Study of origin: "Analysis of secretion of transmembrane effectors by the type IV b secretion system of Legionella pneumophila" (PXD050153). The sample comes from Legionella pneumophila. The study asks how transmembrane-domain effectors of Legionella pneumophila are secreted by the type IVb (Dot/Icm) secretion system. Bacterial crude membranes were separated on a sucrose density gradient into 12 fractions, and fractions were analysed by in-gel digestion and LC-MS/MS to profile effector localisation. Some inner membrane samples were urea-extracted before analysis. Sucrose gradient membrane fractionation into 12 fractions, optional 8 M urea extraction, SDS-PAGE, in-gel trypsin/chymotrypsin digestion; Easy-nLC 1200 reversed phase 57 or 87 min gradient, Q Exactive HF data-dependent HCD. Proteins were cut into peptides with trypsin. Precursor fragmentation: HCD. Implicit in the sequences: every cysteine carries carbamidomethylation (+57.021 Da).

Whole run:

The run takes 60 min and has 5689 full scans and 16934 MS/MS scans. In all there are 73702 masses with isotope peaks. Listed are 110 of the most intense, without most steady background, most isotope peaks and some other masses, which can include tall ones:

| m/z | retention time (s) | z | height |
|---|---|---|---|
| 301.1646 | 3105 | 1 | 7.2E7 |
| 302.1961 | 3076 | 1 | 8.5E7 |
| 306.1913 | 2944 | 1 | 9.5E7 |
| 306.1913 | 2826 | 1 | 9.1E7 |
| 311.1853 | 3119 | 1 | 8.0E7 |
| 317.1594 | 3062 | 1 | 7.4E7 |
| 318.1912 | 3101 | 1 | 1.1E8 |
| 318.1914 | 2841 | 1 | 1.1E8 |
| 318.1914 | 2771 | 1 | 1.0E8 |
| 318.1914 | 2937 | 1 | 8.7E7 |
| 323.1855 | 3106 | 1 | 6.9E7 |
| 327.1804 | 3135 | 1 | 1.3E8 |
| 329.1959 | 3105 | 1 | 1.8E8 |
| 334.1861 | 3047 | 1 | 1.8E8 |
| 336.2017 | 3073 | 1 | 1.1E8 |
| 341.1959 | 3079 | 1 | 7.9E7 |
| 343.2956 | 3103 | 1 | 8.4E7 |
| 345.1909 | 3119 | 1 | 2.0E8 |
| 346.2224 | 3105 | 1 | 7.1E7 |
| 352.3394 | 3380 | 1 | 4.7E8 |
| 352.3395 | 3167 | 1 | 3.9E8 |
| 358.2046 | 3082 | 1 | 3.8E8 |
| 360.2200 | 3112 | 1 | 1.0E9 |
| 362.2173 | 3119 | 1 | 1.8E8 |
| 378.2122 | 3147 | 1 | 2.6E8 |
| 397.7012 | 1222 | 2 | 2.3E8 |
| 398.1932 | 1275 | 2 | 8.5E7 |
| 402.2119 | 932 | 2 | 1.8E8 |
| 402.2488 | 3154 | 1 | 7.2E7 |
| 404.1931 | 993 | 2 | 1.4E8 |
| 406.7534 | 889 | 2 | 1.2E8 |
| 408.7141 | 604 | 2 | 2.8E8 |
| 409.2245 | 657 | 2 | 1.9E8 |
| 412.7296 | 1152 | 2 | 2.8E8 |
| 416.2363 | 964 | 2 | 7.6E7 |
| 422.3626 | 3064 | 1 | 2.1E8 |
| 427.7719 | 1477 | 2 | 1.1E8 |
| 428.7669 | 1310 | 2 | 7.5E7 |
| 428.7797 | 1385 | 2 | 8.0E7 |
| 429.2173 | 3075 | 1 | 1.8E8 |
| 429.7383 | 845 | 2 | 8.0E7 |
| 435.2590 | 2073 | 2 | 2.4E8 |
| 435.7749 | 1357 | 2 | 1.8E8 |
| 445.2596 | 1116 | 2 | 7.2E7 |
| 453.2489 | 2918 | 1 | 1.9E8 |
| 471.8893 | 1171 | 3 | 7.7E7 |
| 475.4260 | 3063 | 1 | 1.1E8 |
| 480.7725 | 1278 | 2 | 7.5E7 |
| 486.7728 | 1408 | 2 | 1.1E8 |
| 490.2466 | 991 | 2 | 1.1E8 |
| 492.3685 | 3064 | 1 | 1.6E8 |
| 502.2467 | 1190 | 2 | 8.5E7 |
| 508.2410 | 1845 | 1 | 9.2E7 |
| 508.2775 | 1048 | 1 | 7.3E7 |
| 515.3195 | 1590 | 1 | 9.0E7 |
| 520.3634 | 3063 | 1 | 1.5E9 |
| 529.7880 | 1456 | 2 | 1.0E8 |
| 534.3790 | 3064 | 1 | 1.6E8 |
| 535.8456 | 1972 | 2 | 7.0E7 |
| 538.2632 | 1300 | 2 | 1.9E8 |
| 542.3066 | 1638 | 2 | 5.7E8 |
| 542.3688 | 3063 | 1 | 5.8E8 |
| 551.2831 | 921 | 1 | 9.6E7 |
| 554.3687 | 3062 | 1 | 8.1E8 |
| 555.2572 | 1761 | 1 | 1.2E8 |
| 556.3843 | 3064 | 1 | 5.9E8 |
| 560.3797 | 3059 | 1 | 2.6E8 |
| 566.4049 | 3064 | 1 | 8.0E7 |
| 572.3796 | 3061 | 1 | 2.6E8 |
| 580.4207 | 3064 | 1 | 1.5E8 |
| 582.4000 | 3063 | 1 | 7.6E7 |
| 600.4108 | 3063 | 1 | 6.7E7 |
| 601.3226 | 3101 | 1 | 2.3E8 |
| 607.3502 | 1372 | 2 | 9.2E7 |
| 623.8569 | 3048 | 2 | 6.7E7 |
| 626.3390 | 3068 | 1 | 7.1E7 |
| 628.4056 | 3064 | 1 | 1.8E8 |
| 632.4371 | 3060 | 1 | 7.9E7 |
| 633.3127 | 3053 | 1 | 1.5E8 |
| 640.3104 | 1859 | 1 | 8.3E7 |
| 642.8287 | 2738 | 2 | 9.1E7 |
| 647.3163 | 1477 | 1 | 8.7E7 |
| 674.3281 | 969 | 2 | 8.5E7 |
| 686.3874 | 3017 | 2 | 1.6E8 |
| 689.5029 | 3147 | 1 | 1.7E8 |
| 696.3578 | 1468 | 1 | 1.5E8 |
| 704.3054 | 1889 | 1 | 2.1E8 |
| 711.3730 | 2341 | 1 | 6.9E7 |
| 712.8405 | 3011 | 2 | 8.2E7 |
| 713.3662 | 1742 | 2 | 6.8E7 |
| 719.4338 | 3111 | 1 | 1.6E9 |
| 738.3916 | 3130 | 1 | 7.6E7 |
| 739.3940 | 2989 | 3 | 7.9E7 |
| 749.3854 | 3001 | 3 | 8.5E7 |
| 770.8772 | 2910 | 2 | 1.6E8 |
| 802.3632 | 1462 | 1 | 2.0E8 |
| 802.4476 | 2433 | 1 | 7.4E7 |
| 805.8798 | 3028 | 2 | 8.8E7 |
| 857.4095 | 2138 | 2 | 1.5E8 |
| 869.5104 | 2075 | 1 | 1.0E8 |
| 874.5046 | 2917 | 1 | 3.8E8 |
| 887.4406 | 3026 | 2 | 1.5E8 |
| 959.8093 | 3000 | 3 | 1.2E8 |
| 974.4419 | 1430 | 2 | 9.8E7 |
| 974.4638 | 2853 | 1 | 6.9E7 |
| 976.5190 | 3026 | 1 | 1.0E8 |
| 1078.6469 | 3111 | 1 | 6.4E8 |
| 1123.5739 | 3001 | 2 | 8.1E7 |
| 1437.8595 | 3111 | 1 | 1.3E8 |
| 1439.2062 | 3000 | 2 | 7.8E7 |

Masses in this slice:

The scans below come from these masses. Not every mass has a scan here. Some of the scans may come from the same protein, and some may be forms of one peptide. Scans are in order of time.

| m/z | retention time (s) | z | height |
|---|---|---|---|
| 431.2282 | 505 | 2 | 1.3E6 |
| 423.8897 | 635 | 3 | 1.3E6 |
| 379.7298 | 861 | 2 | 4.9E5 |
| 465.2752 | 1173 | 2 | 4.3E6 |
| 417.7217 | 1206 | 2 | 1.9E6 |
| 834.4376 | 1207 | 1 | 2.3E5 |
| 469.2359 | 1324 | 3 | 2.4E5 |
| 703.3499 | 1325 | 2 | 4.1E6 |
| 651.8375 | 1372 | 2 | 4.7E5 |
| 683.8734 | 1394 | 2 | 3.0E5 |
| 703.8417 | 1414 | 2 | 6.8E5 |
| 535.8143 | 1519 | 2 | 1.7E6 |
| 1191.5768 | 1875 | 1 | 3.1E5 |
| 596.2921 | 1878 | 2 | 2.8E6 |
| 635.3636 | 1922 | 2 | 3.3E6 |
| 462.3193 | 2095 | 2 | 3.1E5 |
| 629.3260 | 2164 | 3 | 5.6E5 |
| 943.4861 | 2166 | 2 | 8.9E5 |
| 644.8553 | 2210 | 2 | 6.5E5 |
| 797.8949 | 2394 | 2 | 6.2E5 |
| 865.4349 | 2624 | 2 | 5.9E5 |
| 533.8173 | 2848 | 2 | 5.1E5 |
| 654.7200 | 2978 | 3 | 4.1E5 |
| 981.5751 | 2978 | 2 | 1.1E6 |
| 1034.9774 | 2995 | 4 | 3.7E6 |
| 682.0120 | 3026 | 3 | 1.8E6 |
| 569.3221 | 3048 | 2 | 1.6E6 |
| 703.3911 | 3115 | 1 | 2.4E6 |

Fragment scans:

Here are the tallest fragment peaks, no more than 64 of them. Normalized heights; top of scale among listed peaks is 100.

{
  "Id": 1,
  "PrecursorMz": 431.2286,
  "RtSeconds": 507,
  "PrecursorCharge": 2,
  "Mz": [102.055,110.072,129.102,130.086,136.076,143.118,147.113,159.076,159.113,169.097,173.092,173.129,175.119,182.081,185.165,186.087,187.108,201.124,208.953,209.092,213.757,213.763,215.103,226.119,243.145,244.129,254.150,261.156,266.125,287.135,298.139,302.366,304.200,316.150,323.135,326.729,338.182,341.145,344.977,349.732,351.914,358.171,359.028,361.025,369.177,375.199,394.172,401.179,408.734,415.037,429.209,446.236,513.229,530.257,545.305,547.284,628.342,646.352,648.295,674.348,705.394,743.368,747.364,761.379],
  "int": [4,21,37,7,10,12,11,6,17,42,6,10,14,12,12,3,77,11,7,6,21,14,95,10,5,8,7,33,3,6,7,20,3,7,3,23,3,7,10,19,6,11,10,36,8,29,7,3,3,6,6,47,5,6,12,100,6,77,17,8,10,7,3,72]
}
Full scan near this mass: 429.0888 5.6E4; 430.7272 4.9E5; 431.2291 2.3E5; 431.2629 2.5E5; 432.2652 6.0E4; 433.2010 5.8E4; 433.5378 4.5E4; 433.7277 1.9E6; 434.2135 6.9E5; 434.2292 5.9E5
Peak labels: y1 +K 147.113; y2 +N 261.156; y3 +N 375.199; y4 +A 446.236; y5 +T 547.284; y6 +V 646.352; y7 +D 761.379; b2 +VD 215.103; y1-H2O 129.102; y1-NH3 130.086; y2-H2O 243.145; y2-NH3 244.129; y3-NH3 358.171; y4-NH3 429.209; y5-NH3 530.257; y6-H2O 628.342; y7-H2O 743.368; a2 187.108; int TA 173.092; int VT-CO 173.129; int AN 186.087; int VT 201.124; int TAN 287.135; int DVT-H2O 298.139; int DVT 316.150; int TANN 401.179
Proposed peptide: VDVTANNK as its M+1 isotope
Posterior probability: 99%

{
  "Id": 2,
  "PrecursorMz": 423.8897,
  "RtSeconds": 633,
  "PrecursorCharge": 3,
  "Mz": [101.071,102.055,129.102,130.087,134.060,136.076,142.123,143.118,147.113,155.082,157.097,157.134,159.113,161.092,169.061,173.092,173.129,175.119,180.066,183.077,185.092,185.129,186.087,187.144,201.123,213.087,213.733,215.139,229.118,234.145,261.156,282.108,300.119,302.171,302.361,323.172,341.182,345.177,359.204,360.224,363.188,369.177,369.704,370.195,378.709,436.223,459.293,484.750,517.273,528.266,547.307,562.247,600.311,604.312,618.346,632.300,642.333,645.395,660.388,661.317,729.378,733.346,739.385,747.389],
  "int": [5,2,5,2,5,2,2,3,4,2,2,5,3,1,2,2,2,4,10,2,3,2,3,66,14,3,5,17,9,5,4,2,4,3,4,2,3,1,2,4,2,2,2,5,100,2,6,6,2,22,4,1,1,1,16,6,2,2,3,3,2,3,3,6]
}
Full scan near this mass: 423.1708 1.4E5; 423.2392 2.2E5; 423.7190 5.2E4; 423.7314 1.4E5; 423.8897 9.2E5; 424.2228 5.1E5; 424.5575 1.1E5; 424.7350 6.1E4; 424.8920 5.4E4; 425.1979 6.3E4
Peak labels: y1 +R 175.119; y3 +PS 359.204; y7++ 378.709; y8++ +D 436.223; y9++ +P 484.750; y10++ +S 528.266; b2 +TL 215.139; b3 +S 302.171; y6-NH3 642.333; y7-NH3 739.385; y7-H2O++ 369.704; y7-NH3++ 370.195; a2 187.144; int PG 155.082; int SP-CO 157.097; int LS-CO 173.129; int SP 185.092; int LS 201.123; int PD 213.087; int SPD-H2O 282.108; int SPD 300.119
Proposed peptide: TLSPDPGSRPSR
Posterior probability: 99%

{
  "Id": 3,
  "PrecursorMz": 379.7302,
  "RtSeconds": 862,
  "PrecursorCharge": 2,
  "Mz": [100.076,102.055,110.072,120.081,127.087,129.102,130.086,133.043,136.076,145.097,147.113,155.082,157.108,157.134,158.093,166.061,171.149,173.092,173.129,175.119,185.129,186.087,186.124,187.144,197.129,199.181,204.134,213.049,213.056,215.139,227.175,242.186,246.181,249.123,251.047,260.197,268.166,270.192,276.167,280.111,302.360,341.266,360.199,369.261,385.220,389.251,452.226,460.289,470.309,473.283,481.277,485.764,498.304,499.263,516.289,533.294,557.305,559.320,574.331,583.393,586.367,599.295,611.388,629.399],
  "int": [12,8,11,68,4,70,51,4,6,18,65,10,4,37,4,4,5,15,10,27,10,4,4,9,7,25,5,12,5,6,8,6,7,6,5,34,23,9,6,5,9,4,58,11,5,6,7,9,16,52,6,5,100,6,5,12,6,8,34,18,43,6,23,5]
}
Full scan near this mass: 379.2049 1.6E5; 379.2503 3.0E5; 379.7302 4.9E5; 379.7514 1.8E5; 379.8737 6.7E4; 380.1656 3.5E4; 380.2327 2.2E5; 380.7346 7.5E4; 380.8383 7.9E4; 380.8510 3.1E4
Peak labels: none made
Proposed peptide: no confident match

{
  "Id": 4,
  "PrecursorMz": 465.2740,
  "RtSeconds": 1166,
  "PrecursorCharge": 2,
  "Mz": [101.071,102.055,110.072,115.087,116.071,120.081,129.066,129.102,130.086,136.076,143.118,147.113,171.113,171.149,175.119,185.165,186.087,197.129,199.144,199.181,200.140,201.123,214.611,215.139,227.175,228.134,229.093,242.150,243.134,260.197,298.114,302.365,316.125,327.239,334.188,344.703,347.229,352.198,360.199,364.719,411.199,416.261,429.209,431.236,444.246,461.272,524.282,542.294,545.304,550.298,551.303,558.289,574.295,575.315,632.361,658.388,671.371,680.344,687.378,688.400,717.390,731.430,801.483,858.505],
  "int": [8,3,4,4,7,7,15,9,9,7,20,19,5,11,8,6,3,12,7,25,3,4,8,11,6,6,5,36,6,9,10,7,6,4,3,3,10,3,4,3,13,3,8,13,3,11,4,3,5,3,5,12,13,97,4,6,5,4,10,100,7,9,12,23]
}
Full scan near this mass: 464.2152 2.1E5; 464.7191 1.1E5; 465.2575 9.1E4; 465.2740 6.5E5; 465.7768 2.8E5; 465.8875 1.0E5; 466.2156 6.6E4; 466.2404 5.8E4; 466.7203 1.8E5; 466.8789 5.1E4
Peak labels: y1 +K 147.113; y2 +I 260.197; y3 +S 347.229; y4 +N 461.272; y5 +N 575.315; y6 +I 688.400; y6++ 344.703; y7 +L 801.483; y8 +G 858.505; b2 +AG 129.066; b3 +L 242.150; y1-H2O 129.102; y1-NH3 130.086; y4-NH3 444.246; y5-NH3 558.289; y6-NH3 671.371; a2 101.071; int GL-CO 143.118; int GL 171.113; int LI-CO 199.181; int IN-CO 200.140; int SI 201.123; int LI 227.175; int IN 228.134; int NN 229.093; int NNS-H2O 298.114; int NNS 316.125; int INNS 429.209
Proposed peptide: AGLINNSIK
Posterior probability: 99%

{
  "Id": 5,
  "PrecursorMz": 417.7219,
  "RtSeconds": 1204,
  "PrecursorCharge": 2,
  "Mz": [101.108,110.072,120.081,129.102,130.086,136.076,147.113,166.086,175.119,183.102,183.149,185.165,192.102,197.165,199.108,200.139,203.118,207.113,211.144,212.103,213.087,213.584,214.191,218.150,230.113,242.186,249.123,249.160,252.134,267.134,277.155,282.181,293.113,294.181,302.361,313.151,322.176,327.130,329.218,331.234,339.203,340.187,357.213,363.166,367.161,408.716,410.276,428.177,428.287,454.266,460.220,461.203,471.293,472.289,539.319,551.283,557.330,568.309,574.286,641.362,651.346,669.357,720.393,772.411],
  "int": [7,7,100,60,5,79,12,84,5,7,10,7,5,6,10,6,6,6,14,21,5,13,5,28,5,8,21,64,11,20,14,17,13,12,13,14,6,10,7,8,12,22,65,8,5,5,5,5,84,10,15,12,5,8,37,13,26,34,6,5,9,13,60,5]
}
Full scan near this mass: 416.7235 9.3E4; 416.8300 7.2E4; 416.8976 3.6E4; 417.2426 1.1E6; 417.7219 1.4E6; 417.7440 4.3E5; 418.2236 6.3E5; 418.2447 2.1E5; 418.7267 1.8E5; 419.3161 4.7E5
Peak labels: y1 +F 166.086; y2 +T 267.134; b2 +KI 242.186; b3 +D 357.213; b4 +P 454.266; b5 +N 568.309; b6 +T 669.357; y2-H2O 249.123; y3-H2O 363.166; y4-H2O 460.220; y4-NH3 461.203; b3-H2O 339.203; b3-NH3 340.187; b5-NH3 551.283; b6-H2O 651.346; a1 101.108; a2 214.191; a3 329.218; a6 641.362; prec-H2O++ 408.716; int PNT 313.151; int DPN 327.130; int DPNT 428.177; imm. F 120.081
Proposed peptide: KIDPNTF
Posterior probability: 98%

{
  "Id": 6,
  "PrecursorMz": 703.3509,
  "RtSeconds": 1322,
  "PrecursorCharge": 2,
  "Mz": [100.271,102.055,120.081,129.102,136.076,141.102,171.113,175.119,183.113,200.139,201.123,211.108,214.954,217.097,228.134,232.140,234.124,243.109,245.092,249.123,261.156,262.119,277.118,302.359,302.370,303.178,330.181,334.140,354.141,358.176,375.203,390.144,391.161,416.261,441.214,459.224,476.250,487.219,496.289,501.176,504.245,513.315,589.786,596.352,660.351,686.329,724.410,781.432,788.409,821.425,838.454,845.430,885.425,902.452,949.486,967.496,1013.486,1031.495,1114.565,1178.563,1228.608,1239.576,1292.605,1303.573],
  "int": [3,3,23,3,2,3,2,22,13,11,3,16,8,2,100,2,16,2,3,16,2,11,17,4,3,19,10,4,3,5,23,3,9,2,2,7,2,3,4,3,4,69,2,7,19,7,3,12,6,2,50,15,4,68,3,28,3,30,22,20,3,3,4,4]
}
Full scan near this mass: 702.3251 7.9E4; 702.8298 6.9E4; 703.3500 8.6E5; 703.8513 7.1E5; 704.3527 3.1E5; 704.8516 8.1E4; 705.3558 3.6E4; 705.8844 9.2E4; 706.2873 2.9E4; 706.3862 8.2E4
Peak labels: y1 +R 175.119; y2 +Q 303.178; y3 +I 416.261; y4 +P 513.315; y5 +M(+15.99) 660.351; y6 +Q 788.409; y7 +G 845.430; y8 +G 902.452; y9 +E 1031.495; y10 +F 1178.563; y10++ 589.786; y11 +N 1292.605; b2 +IN 228.134; b3 +F 375.203; b4 +E 504.245; y4-NH3 496.289; y5-CH4SO 596.352; y6-CH4SO 724.410; y7-CH4SO 781.432; y8-CH4SO 838.454; y8-NH3 885.425; y9-CH4SO 967.496; y9-H2O 1013.486; y10-CH4SO 1114.565; y11-CH4SO 1228.608; b2-NH3 211.108; b3-NH3 358.176; b4-NH3 487.219; a2 200.139; a4 476.250; int NF-CO 234.124; int GGQ 243.109; int FE-CO 249.123; int NF 262.119; int FE 277.118; int FEG 334.140; int GGQM(+15.99) 390.144; int NFE 391.161; imm. E 102.055; imm. F 120.081
Proposed peptide: INFEGGQM(+15.99)PIQR
Posterior probability: 99%

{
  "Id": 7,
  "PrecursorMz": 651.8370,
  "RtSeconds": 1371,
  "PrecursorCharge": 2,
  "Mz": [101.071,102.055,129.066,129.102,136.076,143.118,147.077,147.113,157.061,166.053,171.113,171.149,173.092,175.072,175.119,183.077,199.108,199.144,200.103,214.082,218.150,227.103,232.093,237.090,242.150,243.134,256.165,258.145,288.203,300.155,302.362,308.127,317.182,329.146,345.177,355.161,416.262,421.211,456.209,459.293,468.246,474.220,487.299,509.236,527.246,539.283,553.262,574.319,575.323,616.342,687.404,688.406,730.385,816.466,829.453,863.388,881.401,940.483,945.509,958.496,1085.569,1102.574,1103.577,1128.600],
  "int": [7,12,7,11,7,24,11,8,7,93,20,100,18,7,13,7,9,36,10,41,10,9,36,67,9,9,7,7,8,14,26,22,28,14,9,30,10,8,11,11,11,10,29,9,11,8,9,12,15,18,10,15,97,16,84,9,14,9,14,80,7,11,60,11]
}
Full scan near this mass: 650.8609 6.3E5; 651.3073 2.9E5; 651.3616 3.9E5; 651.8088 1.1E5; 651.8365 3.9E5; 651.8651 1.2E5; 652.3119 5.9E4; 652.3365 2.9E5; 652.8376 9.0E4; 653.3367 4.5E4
Peak labels: y1 +R 175.119; y2 +L 288.203; y3 +Q 416.262; y4 +A 487.299; y5 +E 616.342; y6 +N 730.385; y7 +V 829.453; y8 +E 958.496; y10 +GL 1128.600; b2 +SS 175.072; b3 +G 232.093; b4 +L 345.177; b5 +E 474.220; y8-H2O 940.483; b2-H2O 157.061; b3-H2O 214.082; b5-H2O 456.209; a2 147.077; a4 317.182; int SGL 258.145; int GLE 300.155; int EAQ 329.146; imm. Q 101.071; imm. E 102.055
Proposed peptide: SSGLEVNEAQLR
Posterior probability: 99%
Further peaks fit a co-eluting peptide: VVGTEQIDLQAK (2+, m/z 650.86): y1 147.113; b2 199.144; y2 218.150; b3 256.165; y4 459.293; y5 574.319; y6 687.404; y10 1102.574

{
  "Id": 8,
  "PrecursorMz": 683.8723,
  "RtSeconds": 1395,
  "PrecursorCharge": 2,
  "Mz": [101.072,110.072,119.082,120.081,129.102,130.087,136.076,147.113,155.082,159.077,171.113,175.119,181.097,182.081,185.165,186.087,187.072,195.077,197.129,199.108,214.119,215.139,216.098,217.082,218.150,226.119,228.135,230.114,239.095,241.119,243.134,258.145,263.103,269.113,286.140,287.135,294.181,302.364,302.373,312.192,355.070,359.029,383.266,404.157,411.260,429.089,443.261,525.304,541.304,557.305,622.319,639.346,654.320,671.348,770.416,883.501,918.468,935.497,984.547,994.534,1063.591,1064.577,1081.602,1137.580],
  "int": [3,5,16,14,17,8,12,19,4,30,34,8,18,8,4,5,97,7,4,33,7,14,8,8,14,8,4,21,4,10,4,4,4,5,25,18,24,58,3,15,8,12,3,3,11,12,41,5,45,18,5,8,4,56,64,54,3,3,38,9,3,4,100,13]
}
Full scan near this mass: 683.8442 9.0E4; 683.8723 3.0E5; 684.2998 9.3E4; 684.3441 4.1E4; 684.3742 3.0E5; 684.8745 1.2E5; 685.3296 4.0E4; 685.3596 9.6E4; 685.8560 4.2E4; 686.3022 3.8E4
Peak labels: y1 +K 147.113; y2 +A 218.150; y4 +PQ 443.261; y5 +N 557.305; y6 +N 671.348; y7 +V 770.416; y8 +L 883.501; y9 +T 984.547; y10 +P 1081.602; y10++ 541.304; b2 +DA 187.072; b3 +V 286.140; y1-H2O 129.102; y1-NH3 130.087; y6-NH3 654.320; y10-H2O 1063.591; y10-NH3 1064.577; a2 159.077; a3 258.145; int AV 171.113; int PT-H2O 181.097; int VP 197.129; int PT 199.108; int VN 214.119; int TL 215.139; int PQ 226.119; int PTL-H2O 294.181; int PTL 312.192; int VPTL 411.260; int PTLVN 525.304; int PTLVNN 639.346; imm. Q 101.072
Proposed peptide: DAVPTLVNNPQAK
Posterior probability: 99%

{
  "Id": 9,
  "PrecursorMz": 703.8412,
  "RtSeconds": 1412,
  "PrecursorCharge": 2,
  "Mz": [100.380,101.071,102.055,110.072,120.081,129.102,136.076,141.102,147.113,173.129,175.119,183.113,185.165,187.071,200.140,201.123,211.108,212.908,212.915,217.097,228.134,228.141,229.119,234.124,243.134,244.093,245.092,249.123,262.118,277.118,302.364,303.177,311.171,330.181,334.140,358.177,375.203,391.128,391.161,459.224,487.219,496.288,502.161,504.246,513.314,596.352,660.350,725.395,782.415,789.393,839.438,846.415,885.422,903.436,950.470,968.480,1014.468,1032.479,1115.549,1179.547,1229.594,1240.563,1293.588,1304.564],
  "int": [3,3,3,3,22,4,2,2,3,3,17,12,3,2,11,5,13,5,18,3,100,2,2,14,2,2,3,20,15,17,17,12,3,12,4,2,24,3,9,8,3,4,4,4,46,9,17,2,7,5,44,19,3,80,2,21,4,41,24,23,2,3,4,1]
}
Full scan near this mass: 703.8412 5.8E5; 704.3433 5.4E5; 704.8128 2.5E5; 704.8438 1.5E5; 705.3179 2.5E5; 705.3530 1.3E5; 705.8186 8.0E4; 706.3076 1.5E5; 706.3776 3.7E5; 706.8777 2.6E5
Relative to scan 6, this peptide measures about 0.98 Da heavier. The peaks in common include scan 6's b2, b3, b4, y1, y2, y4 and y5. Shifted by that mass: scan 6's y6 to 789.393, y7 to 846.415, y8 to 903.436, y9 to 1032.479, y10 to 1179.547.
Peak labels: y1 +R 175.119; y2 +Q 303.177; y4 +PI 513.314; y5 +M(+15.99) 660.350; y6 +Q(+0.98) 789.393; y7 +G 846.415; y8 +G 903.436; y9 +E 1032.479; y10 +F 1179.547; y11 +N 1293.588; b2 +IN 228.134; b3 +F 375.203; b4 +E 504.246; y4-NH3 496.288; y5-CH4SO 596.352; y6-CH4SO 725.395; y7-CH4SO 782.415; y8-CH4SO 839.438; y9-CH4SO 968.480; y9-H2O 1014.468; y10-CH4SO 1115.549; y11-CH4SO 1229.594; b2-NH3 211.108; b3-NH3 358.177; b4-NH3 487.219; a2 200.140; int EG 187.071; int NF-CO 234.124; int EGG 244.093; int FE-CO 249.123; int NF 262.118; int FE 277.118; int FEG 334.140; int GGQ(+0.98)M(+15.99) 391.128; int NFE 391.161; imm. Q 101.071; imm. E 102.055; imm. F 120.081
Proposed peptide: INFEGGQ(+0.98)M(+15.99)PIQR
Posterior probability: 99%

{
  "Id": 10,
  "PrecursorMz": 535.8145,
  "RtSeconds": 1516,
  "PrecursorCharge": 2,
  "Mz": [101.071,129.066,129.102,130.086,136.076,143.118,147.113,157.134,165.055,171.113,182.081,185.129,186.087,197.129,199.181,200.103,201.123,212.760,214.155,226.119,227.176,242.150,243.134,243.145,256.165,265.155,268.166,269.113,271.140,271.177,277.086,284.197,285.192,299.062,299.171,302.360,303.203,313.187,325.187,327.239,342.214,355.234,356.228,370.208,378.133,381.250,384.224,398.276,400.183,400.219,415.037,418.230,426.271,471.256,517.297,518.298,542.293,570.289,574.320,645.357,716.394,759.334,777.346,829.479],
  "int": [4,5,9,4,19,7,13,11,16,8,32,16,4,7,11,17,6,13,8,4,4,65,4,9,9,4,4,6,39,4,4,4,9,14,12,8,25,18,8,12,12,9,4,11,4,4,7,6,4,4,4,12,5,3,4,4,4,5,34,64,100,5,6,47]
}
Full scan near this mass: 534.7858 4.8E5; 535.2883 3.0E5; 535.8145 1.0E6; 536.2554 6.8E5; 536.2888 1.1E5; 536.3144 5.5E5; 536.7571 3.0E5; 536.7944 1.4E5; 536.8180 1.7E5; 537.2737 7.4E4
Peak labels: y1 +K 147.113; y3 +GV 303.203; y4 +D 418.230; y5 +V 517.297; y6 +G 574.320; y7 +A 645.357; y8 +A 716.394; y9 +I 829.479; b2 +AG 129.066; b3 +I 242.150; b4 +I 355.234; b5 +A 426.271; y1-H2O 129.102; y1-NH3 130.086; y3-H2O 285.192; y4-H2O 400.219; a2 101.071; a3 214.155; a4 327.239; a5 398.276; int GI-CO 143.118; int IA-CO 157.134; int GI 171.113; int IA 185.129; int II-CO 199.181; int AAG 200.103; int II 227.176; int IAA 256.165; int GII 284.197; int AAGV 299.171; int IAAG 313.187
Proposed peptide: AGIIAAGVDGVK
Posterior probability: 99%

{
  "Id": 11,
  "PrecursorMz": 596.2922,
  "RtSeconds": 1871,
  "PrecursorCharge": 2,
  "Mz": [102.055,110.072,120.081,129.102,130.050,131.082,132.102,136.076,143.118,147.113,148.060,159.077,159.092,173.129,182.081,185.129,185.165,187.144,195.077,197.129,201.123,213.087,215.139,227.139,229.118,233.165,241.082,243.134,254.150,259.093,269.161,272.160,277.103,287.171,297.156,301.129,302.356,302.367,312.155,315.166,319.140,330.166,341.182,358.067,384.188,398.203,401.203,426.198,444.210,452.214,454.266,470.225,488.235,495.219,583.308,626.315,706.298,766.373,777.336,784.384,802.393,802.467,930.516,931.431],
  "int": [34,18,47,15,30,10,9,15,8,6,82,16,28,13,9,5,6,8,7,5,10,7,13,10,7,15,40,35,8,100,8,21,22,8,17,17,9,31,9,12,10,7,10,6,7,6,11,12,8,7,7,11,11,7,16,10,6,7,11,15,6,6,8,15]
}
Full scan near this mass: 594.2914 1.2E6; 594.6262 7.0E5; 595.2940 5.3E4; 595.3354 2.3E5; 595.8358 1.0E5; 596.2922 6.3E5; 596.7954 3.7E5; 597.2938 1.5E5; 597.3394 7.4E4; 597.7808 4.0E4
Peak labels: y1 +E 148.060; y2 +E 277.103; b2 +SA 159.077; b3 +I 272.160; b4 +E 401.203; b5 +S 488.235; b9 802.393; y1-H2O 130.050; y2-H2O 259.093; b3-H2O 254.150; b5-H2O 470.225; b6-H2O 583.308; b9-H2O 784.384; a2 131.082; int IES-H2O 312.155; int SLGG 315.166; int IES 330.166; imm. E 102.055
Proposed peptide: SAIESLGGSIEE
Posterior probability: 98%

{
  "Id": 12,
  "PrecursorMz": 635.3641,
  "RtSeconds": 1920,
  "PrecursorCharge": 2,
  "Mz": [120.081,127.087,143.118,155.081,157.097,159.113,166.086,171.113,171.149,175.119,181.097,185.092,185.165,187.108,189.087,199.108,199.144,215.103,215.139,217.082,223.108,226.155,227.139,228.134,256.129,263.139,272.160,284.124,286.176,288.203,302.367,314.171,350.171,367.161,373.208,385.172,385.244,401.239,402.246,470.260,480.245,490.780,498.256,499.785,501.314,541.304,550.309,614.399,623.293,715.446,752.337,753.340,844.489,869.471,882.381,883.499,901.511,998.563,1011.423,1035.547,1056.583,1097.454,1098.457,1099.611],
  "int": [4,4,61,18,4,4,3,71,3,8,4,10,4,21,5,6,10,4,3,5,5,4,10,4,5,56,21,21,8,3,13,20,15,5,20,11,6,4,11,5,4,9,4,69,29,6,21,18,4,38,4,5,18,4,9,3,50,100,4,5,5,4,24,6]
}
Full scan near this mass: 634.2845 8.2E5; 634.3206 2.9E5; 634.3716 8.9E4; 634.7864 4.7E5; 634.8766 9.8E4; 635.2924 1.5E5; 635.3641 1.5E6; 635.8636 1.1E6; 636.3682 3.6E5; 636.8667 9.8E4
Peak labels: y1 +R 175.119; y2 +L 288.203; y3 +N 402.246; y4 +V 501.314; y5 +I 614.399; y6 +T 715.446; y7 +E 844.489; y8 +G 901.511; y9 +P 998.563; y9++ 499.785; y10 +T 1099.611; y10++ 550.309; b2 +GI 171.113; b3 +T 272.160; y8-H2O 883.499; y9-H2O++ 490.780; y10-H2O++ 541.304; a2 143.118; int PG-CO 127.087; int PG 155.081; int TP-H2O 181.097; int TP 199.108; int IT 215.139; int NL 228.134; int TPG 256.129; int PGE 284.124; int TPGE 385.172; int PGETI 498.256
Proposed peptide: GITPGETIVNLR
Posterior probability: 99%

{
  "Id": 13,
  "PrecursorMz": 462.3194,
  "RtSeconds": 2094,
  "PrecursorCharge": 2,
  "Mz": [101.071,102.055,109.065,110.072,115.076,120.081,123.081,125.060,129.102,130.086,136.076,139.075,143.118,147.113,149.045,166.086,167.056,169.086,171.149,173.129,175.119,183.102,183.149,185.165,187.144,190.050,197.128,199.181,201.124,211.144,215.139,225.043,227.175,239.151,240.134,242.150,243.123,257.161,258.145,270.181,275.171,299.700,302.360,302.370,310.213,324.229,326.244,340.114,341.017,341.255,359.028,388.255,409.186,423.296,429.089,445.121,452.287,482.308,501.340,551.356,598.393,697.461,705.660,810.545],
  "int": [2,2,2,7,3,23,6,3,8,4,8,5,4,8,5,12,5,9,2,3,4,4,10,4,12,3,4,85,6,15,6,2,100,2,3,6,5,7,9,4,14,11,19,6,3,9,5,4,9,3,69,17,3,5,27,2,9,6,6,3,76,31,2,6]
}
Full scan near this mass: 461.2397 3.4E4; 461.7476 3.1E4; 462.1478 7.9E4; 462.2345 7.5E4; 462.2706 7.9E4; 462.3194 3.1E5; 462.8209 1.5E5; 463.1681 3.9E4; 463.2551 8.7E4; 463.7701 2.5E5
Peak labels: y1 +K 147.113; y2 +Q 275.171; y3 +I 388.255; y4 +I 501.340; y5 +P 598.393; y5++ 299.700; y6 +V 697.461; y7 +L 810.545; b2 +LL 227.175; b3 +V 326.244; b4 +P 423.296; y1-H2O 129.102; y1-NH3 130.086; y2-H2O 257.161; y2-NH3 258.145; a2 199.181; int PI-CO 183.149; int VP 197.128; int PI 211.144; int IQ 242.150; int LVP 310.213; int PII 324.229; int PIIQ 452.287; imm. Q 101.071
Proposed peptide: LLVPIIQK
Posterior probability: 99%

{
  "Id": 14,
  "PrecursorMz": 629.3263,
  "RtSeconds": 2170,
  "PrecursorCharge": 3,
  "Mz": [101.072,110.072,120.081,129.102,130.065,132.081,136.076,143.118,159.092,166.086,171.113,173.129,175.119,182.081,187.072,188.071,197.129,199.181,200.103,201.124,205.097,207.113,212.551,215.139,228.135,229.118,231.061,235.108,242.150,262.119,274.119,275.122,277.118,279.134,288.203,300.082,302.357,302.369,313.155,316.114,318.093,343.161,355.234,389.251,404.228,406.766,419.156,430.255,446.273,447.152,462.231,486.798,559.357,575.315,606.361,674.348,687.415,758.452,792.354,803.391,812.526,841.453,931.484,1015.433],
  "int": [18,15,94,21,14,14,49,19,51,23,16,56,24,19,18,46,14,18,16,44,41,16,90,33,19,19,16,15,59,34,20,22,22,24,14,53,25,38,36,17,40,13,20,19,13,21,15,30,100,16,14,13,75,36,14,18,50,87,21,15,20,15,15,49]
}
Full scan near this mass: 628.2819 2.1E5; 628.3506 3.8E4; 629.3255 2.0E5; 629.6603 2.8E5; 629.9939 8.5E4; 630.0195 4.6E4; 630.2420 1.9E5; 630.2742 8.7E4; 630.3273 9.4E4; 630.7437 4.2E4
Peak labels: y1 +R 175.119; y2 +L 288.203; y3 +T 389.251; y4 +G 446.273; y5 +L 559.357; y6 +Q 687.415; y7 +A 758.452; b2 +IQ 242.150; b3 +L 355.234; b9 1015.433; imm. Q 101.072
Proposed peptide: IQLNSDNDDIAQLGTLR
Posterior probability: 99%

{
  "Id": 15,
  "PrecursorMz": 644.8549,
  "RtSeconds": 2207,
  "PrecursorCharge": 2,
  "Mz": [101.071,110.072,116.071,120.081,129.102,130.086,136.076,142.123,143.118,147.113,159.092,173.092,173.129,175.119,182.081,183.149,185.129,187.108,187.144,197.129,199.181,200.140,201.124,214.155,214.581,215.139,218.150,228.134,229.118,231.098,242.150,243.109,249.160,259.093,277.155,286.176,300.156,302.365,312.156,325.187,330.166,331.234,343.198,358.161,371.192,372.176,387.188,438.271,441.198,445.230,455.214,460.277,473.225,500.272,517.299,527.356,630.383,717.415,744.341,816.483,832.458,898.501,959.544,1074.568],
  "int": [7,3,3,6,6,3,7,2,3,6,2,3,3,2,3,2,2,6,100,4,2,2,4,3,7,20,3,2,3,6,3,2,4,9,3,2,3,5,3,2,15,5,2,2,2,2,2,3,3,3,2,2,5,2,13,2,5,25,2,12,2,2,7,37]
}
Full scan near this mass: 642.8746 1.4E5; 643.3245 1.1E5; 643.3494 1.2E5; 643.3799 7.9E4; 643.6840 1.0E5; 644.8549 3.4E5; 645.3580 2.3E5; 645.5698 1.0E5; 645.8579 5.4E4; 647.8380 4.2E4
Peak labels: y1 +K 147.113; y2 +A 218.150; y3 +L 331.234; y4 +E 460.277; y5 +G 517.299; y6 +L 630.383; y7 +S 717.415; y8 +V 816.483; y9 +E(+14.02) 959.544; y10 +D 1074.568; b2 +TI 215.139; b3 +D 330.166; b4 +E(+14.02) 473.225; y1-H2O 129.102; y1-NH3 130.086; y2-H2O 200.140; y2-NH3 201.124; y5-NH3 500.272; b2-H2O 197.129; b3-H2O 312.156; b4-H2O 455.214; a2 187.144; a4 445.230; int LA 185.129; int VS 187.108; int ID 229.118; int DE(+14.02)-CO 231.098; int DE(+14.02) 259.093; int LGE 300.156; int DE(+14.02)V 358.161; int GELA 371.192; int IDE(+14.02) 372.176; int SLGE 387.188
Proposed peptide: TIDE(+14.02)VSLGELAK
Posterior probability: 90%

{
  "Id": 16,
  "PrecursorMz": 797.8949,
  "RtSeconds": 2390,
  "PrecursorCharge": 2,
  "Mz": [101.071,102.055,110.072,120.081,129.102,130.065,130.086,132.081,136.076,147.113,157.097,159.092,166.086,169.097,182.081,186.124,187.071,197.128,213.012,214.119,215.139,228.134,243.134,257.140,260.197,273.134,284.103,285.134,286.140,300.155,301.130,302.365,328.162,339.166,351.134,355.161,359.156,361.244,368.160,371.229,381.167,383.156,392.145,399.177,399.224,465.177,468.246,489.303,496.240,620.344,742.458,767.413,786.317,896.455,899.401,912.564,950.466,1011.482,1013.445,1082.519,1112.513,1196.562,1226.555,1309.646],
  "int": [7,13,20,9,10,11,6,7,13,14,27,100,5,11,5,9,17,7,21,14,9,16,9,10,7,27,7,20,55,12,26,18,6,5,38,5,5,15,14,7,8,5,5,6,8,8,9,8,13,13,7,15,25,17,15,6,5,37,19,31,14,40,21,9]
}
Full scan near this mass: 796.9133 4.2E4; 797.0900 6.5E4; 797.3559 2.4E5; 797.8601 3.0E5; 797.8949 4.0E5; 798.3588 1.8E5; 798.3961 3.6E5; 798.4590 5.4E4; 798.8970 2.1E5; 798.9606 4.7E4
Peak labels: y1 +K 147.113; y2 +I 260.197; y3 +T 361.244; y4 +Q 489.303; y5 +M 620.344; y6 +F 767.413; y7 +E 896.455; y8 +D 1011.482; y9 +A 1082.519; y10 +N 1196.562; y11 +L 1309.646; b2 +VG 157.097; b3 +E 286.140; b4 +L 399.224; y1-NH3 130.086; b5-NH3 496.240; a2 129.102; a4 371.229; int GEL 300.155; int DEF 392.145; imm. Q 101.071; imm. E 102.055; imm. F 120.081
Proposed peptide: VGELNADEFMQTIK
Posterior probability: 99%

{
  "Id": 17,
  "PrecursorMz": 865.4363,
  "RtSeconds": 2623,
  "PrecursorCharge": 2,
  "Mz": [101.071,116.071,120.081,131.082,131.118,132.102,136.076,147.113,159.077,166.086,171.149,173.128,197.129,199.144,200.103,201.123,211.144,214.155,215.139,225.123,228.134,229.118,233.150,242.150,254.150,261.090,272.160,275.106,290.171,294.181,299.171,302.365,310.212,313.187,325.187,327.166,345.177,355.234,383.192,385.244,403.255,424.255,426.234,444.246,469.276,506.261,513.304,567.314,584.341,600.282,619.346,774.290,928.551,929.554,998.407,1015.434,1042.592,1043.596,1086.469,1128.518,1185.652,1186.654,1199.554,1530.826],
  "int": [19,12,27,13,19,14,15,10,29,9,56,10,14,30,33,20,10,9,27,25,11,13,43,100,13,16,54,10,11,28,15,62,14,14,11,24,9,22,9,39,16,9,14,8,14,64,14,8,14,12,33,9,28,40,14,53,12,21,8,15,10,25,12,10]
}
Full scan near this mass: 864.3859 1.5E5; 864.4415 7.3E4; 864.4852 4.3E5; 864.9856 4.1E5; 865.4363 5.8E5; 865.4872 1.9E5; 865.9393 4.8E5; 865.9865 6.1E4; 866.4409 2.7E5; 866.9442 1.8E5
Against scan 14, this peptide measures about 156.10 Da lighter. Shared peaks include scan 14's b2, b3 and b9. Moved by the same mass: that scan's y2 to 132.102 (y1 here), y3 to 233.150 (y2 here), y4 to 290.171 (y3 here), y5 to 403.255 (y4 here).
Peak labels: y1 +L 132.102; y2 +T 233.150; y3 +G 290.171; y4 +L 403.255; b2 +IQ 242.150; b3 +L 355.234; b4 +N 469.276; b9 1015.434; b10 +I 1128.518; b11 +A 1199.554; y2-H2O 215.139; y3-H2O 272.160; y4-H2O 385.244; y5-H2O 513.304; y6-H2O 584.341; b2-NH3 225.123; b9-NH3 998.407; a2 214.155; int QLG 299.171; int IAQ 313.187; imm. Q 101.071
Proposed peptide: IQLNSDNDDIAQLGTL
Posterior probability: 99%

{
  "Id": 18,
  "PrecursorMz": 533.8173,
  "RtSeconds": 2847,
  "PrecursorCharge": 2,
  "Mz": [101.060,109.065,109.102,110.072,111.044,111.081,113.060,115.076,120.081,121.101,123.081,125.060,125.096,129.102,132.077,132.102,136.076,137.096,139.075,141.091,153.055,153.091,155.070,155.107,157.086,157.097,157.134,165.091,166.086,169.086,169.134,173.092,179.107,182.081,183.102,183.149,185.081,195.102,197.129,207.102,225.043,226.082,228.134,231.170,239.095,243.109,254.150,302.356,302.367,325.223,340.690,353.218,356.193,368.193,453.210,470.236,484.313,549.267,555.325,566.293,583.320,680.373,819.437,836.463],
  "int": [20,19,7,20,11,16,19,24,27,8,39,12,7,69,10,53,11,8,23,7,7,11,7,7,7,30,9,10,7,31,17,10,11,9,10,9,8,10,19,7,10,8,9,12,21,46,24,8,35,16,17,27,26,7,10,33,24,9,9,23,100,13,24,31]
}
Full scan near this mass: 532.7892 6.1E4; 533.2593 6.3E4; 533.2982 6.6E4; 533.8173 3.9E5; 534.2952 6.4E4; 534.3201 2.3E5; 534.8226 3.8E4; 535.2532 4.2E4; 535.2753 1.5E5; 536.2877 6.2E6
Peak labels: y1 +L 132.102; y2 +V 231.170; y5 +PVG 484.313; b2 +NQ 243.109; b3 +L 356.193; b4 +N 470.236; b5 +L 583.320; b6 +P 680.373; b8 +VG 836.463; b2-NH3 226.082; b4-NH3 453.210; b5-NH3 566.293; b8-NH3 819.437; a5 555.325; int PVG 254.150; int PVGV 353.218
Proposed peptide: NQLNLPVGVL
Posterior probability: 99%

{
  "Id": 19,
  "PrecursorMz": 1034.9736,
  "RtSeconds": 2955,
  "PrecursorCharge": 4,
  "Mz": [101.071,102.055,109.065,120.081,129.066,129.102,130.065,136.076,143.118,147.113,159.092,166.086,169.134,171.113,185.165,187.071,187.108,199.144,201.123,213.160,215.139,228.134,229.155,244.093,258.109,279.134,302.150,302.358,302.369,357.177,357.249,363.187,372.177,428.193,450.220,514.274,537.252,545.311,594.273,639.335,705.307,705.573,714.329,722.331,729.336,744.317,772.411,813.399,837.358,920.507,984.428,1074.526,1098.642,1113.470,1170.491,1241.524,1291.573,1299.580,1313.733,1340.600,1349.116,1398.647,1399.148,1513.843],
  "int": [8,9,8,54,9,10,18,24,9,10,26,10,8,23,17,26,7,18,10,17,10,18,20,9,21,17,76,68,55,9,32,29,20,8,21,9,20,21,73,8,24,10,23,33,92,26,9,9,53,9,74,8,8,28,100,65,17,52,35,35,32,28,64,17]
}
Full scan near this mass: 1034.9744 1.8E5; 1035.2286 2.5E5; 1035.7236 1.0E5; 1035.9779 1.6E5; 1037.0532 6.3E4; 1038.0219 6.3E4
Peak labels: none made
Proposed peptide: unknown

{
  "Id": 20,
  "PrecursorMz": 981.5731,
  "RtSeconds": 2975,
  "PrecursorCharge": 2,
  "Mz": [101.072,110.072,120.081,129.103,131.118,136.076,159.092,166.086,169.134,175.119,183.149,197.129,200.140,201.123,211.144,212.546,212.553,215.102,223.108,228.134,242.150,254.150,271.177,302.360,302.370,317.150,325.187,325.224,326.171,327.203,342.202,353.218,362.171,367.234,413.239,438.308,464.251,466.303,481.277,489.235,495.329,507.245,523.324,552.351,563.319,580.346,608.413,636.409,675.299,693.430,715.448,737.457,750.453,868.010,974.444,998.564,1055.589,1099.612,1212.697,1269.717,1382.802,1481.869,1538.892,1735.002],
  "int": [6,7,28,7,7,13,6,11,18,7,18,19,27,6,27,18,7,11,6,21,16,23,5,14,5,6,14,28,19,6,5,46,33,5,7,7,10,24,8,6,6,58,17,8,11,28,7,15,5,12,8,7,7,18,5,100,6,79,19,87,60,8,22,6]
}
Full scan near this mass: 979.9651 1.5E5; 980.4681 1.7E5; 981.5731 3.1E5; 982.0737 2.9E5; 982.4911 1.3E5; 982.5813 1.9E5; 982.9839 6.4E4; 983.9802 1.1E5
Against scan 12, this peptide measures about 692.42 Da heavier. Recurring here: that scan's y1, y6, y9 and y10.
Peak labels: y1 +R 175.119; y6 715.448; y9 +PGE 998.564; y10 +T 1099.612; y11 +I 1212.697; y12 +G 1269.717; y13 +L 1382.802; y14 +V 1481.869; y15 +G 1538.892; y17 +PV 1735.002; y17++ 868.010; b2 +NL 228.134; b3 +P 325.187; b5 +VG 481.277; b6 +V 580.346; b7 +L 693.430; b8 +G 750.453; y2-NH3 271.177; b5-NH3 464.251; b6-NH3 563.319; a2 200.140; a6 552.351; int PV-CO 169.134; int LP-CO 183.149; int PV 197.129; int LP 211.144; int PVG 254.150; int IVN 327.203; int PVGV 353.218; int LPVG 367.234; int PVGVL 466.303; int PVGVLG 523.324
Proposed peptide: NLPVGVLGITPGETIVNLR
Posterior probability: 99%

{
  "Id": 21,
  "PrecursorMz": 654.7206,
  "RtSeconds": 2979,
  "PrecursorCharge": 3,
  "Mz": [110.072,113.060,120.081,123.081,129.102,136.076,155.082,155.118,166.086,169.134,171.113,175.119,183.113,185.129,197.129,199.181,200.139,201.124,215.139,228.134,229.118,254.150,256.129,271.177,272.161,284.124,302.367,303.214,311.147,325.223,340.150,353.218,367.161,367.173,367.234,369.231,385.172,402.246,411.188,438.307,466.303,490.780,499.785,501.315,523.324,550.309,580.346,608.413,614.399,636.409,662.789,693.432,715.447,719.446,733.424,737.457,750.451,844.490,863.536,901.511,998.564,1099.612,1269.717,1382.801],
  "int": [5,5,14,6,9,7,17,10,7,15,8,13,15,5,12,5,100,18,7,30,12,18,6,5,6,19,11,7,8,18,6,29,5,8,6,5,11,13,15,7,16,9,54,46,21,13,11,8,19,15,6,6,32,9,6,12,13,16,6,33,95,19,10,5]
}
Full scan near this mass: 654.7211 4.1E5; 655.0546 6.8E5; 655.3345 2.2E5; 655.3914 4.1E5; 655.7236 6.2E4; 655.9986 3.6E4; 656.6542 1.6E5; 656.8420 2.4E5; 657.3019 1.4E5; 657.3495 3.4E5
The same neutral mass as scan 20, at another charge and at about the same time. Recurring here: that scan's b7, b8, y1, y6, y9, y10, y12 and y13.
Peak labels: y1 +R 175.119; y3 +NL 402.246; y4 +V 501.315; y5 +I 614.399; y6 +T 715.447; y7 +E 844.490; y8 +G 901.511; y9 +P 998.564; y9++ 499.785; y10 +T 1099.612; y10++ 550.309; y12 +GI 1269.717; y13 +L 1382.801; b2 +NL 228.134; b6 580.346; b7 +L 693.432; b8 +G 750.451; b9 +I 863.536; y2-NH3 271.177; y9-H2O++ 490.780; b8-NH3 733.424; a2 200.139; int PG 155.082; int PV-CO 169.134; int LG 171.113; int PV 197.129; int IT 215.139; int PVG 254.150; int TPG 256.129; int GIT 272.161; int PGE 284.124; int PVGV 353.218; int LPVG 367.234; int TPGE 385.172; int PVGVL 466.303; int PVGVLG 523.324
Proposed peptide: NLPVGVLGITPGETIVNLR
Posterior probability: 99%

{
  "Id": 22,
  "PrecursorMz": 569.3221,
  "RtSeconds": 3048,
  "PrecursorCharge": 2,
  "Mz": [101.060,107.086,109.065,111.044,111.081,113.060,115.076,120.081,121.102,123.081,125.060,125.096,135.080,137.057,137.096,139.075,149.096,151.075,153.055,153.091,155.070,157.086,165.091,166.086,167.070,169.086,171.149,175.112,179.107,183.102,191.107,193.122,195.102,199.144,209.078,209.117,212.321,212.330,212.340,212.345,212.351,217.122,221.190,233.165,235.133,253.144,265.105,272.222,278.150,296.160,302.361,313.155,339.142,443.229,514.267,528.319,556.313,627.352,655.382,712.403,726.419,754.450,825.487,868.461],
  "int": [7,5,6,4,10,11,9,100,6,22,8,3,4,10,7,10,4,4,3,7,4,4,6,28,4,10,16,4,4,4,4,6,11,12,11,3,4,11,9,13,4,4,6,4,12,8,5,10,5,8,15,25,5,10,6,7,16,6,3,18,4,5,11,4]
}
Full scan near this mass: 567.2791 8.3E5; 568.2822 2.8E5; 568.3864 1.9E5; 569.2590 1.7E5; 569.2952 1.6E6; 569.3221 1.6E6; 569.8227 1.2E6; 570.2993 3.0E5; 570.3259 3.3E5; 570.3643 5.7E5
Peak labels: y1 +F 166.086; y2 +F 313.155; y7 868.461; b2 +VV 199.144; b7 712.403; b8 +I 825.487; a2 171.149; int PPT-H2O 278.150; int PPT 296.160; int PPTF 443.229; int PPTFI 556.313; imm. F 120.081
Proposed peptide: VVAPPTFIFF
Posterior probability: 99%

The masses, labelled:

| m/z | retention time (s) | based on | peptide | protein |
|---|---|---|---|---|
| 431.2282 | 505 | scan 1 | VDVTANNK as its M+1 isotope | dsbD |
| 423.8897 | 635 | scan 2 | TLSPDPGSRPSR | rplO |
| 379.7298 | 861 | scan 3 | unlabelled | - |
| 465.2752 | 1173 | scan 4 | AGLINNSIK | rplO |
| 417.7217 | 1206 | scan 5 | KIDPNTF | dsbD |
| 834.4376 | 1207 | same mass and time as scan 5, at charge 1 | KIDPNTF | dsbD |
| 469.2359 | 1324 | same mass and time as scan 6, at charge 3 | INFEGGQM(+15.99)PIQR | rplO |
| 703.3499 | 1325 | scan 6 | INFEGGQM(+15.99)PIQR | rplO |
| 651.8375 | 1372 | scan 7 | SSGLEVNEAQLR | spoT |
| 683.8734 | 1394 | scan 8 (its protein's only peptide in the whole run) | DAVPTLVNNPQAK | Lpg2879 family Dot/Icm T4SS effector (A0AAN5R5I6) (rests on one peptide) |
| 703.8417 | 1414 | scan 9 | INFEGGQ(+0.98)M(+15.99)PIQR | rplO |
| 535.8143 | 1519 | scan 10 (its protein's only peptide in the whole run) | AGIIAAGVDGVK | BON domain-containing protein (A0A2S6F1F3) (rests on one peptide) |
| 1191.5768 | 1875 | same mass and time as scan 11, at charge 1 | SAIESLGGSIEE | rplO |
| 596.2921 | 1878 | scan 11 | SAIESLGGSIEE | rplO |
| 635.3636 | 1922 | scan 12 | GITPGETIVNLR | dsbD |
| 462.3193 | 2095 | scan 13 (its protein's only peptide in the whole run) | LLVPIIQK | Adenylate/guanylate cyclase domain-containing protein (A0AAN5Q2L7) (rests on one peptide) |
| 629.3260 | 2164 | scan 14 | IQLNSDNDDIAQLGTLR | dsbD |
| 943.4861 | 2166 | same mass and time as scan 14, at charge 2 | IQLNSDNDDIAQLGTLR | dsbD |
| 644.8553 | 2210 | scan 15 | TIDE(+14.02)VSLGELAK | rplO |
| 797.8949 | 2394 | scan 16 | VGELNADEFMQTIK | dsbD |
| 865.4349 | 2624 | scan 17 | IQLNSDNDDIAQLGTL | dsbD |
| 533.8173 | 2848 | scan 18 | NQLNLPVGVL | dsbD |
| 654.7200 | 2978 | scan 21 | NLPVGVLGITPGETIVNLR | dsbD |
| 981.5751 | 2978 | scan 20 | NLPVGVLGITPGETIVNLR | dsbD |
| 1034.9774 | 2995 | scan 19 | unlabelled | - |
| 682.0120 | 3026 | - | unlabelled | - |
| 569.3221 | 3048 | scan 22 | VVAPPTFIFF | dsbD |
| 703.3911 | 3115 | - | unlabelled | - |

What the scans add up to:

- Scans 1, 5, 12, 14, 16, 17, 18, 20, 21 and 22: 9 peptides of Thiol:disulfide interchange protein DsbD (dsbD, Q5ZXP5). These scans cover residues 44-50, 67-83, 103-124, 538-545, 556-565 and 578-591 of its 596 residues.
- Scans 2, 4, 6, 9, 11 and 15: 5 peptides of Large ribosomal subunit protein uL15 (rplO, Q5ZYM4). These scans cover residues 5-16, 48-59, 73-84, 98-106 and 133-144 of its 144 residues.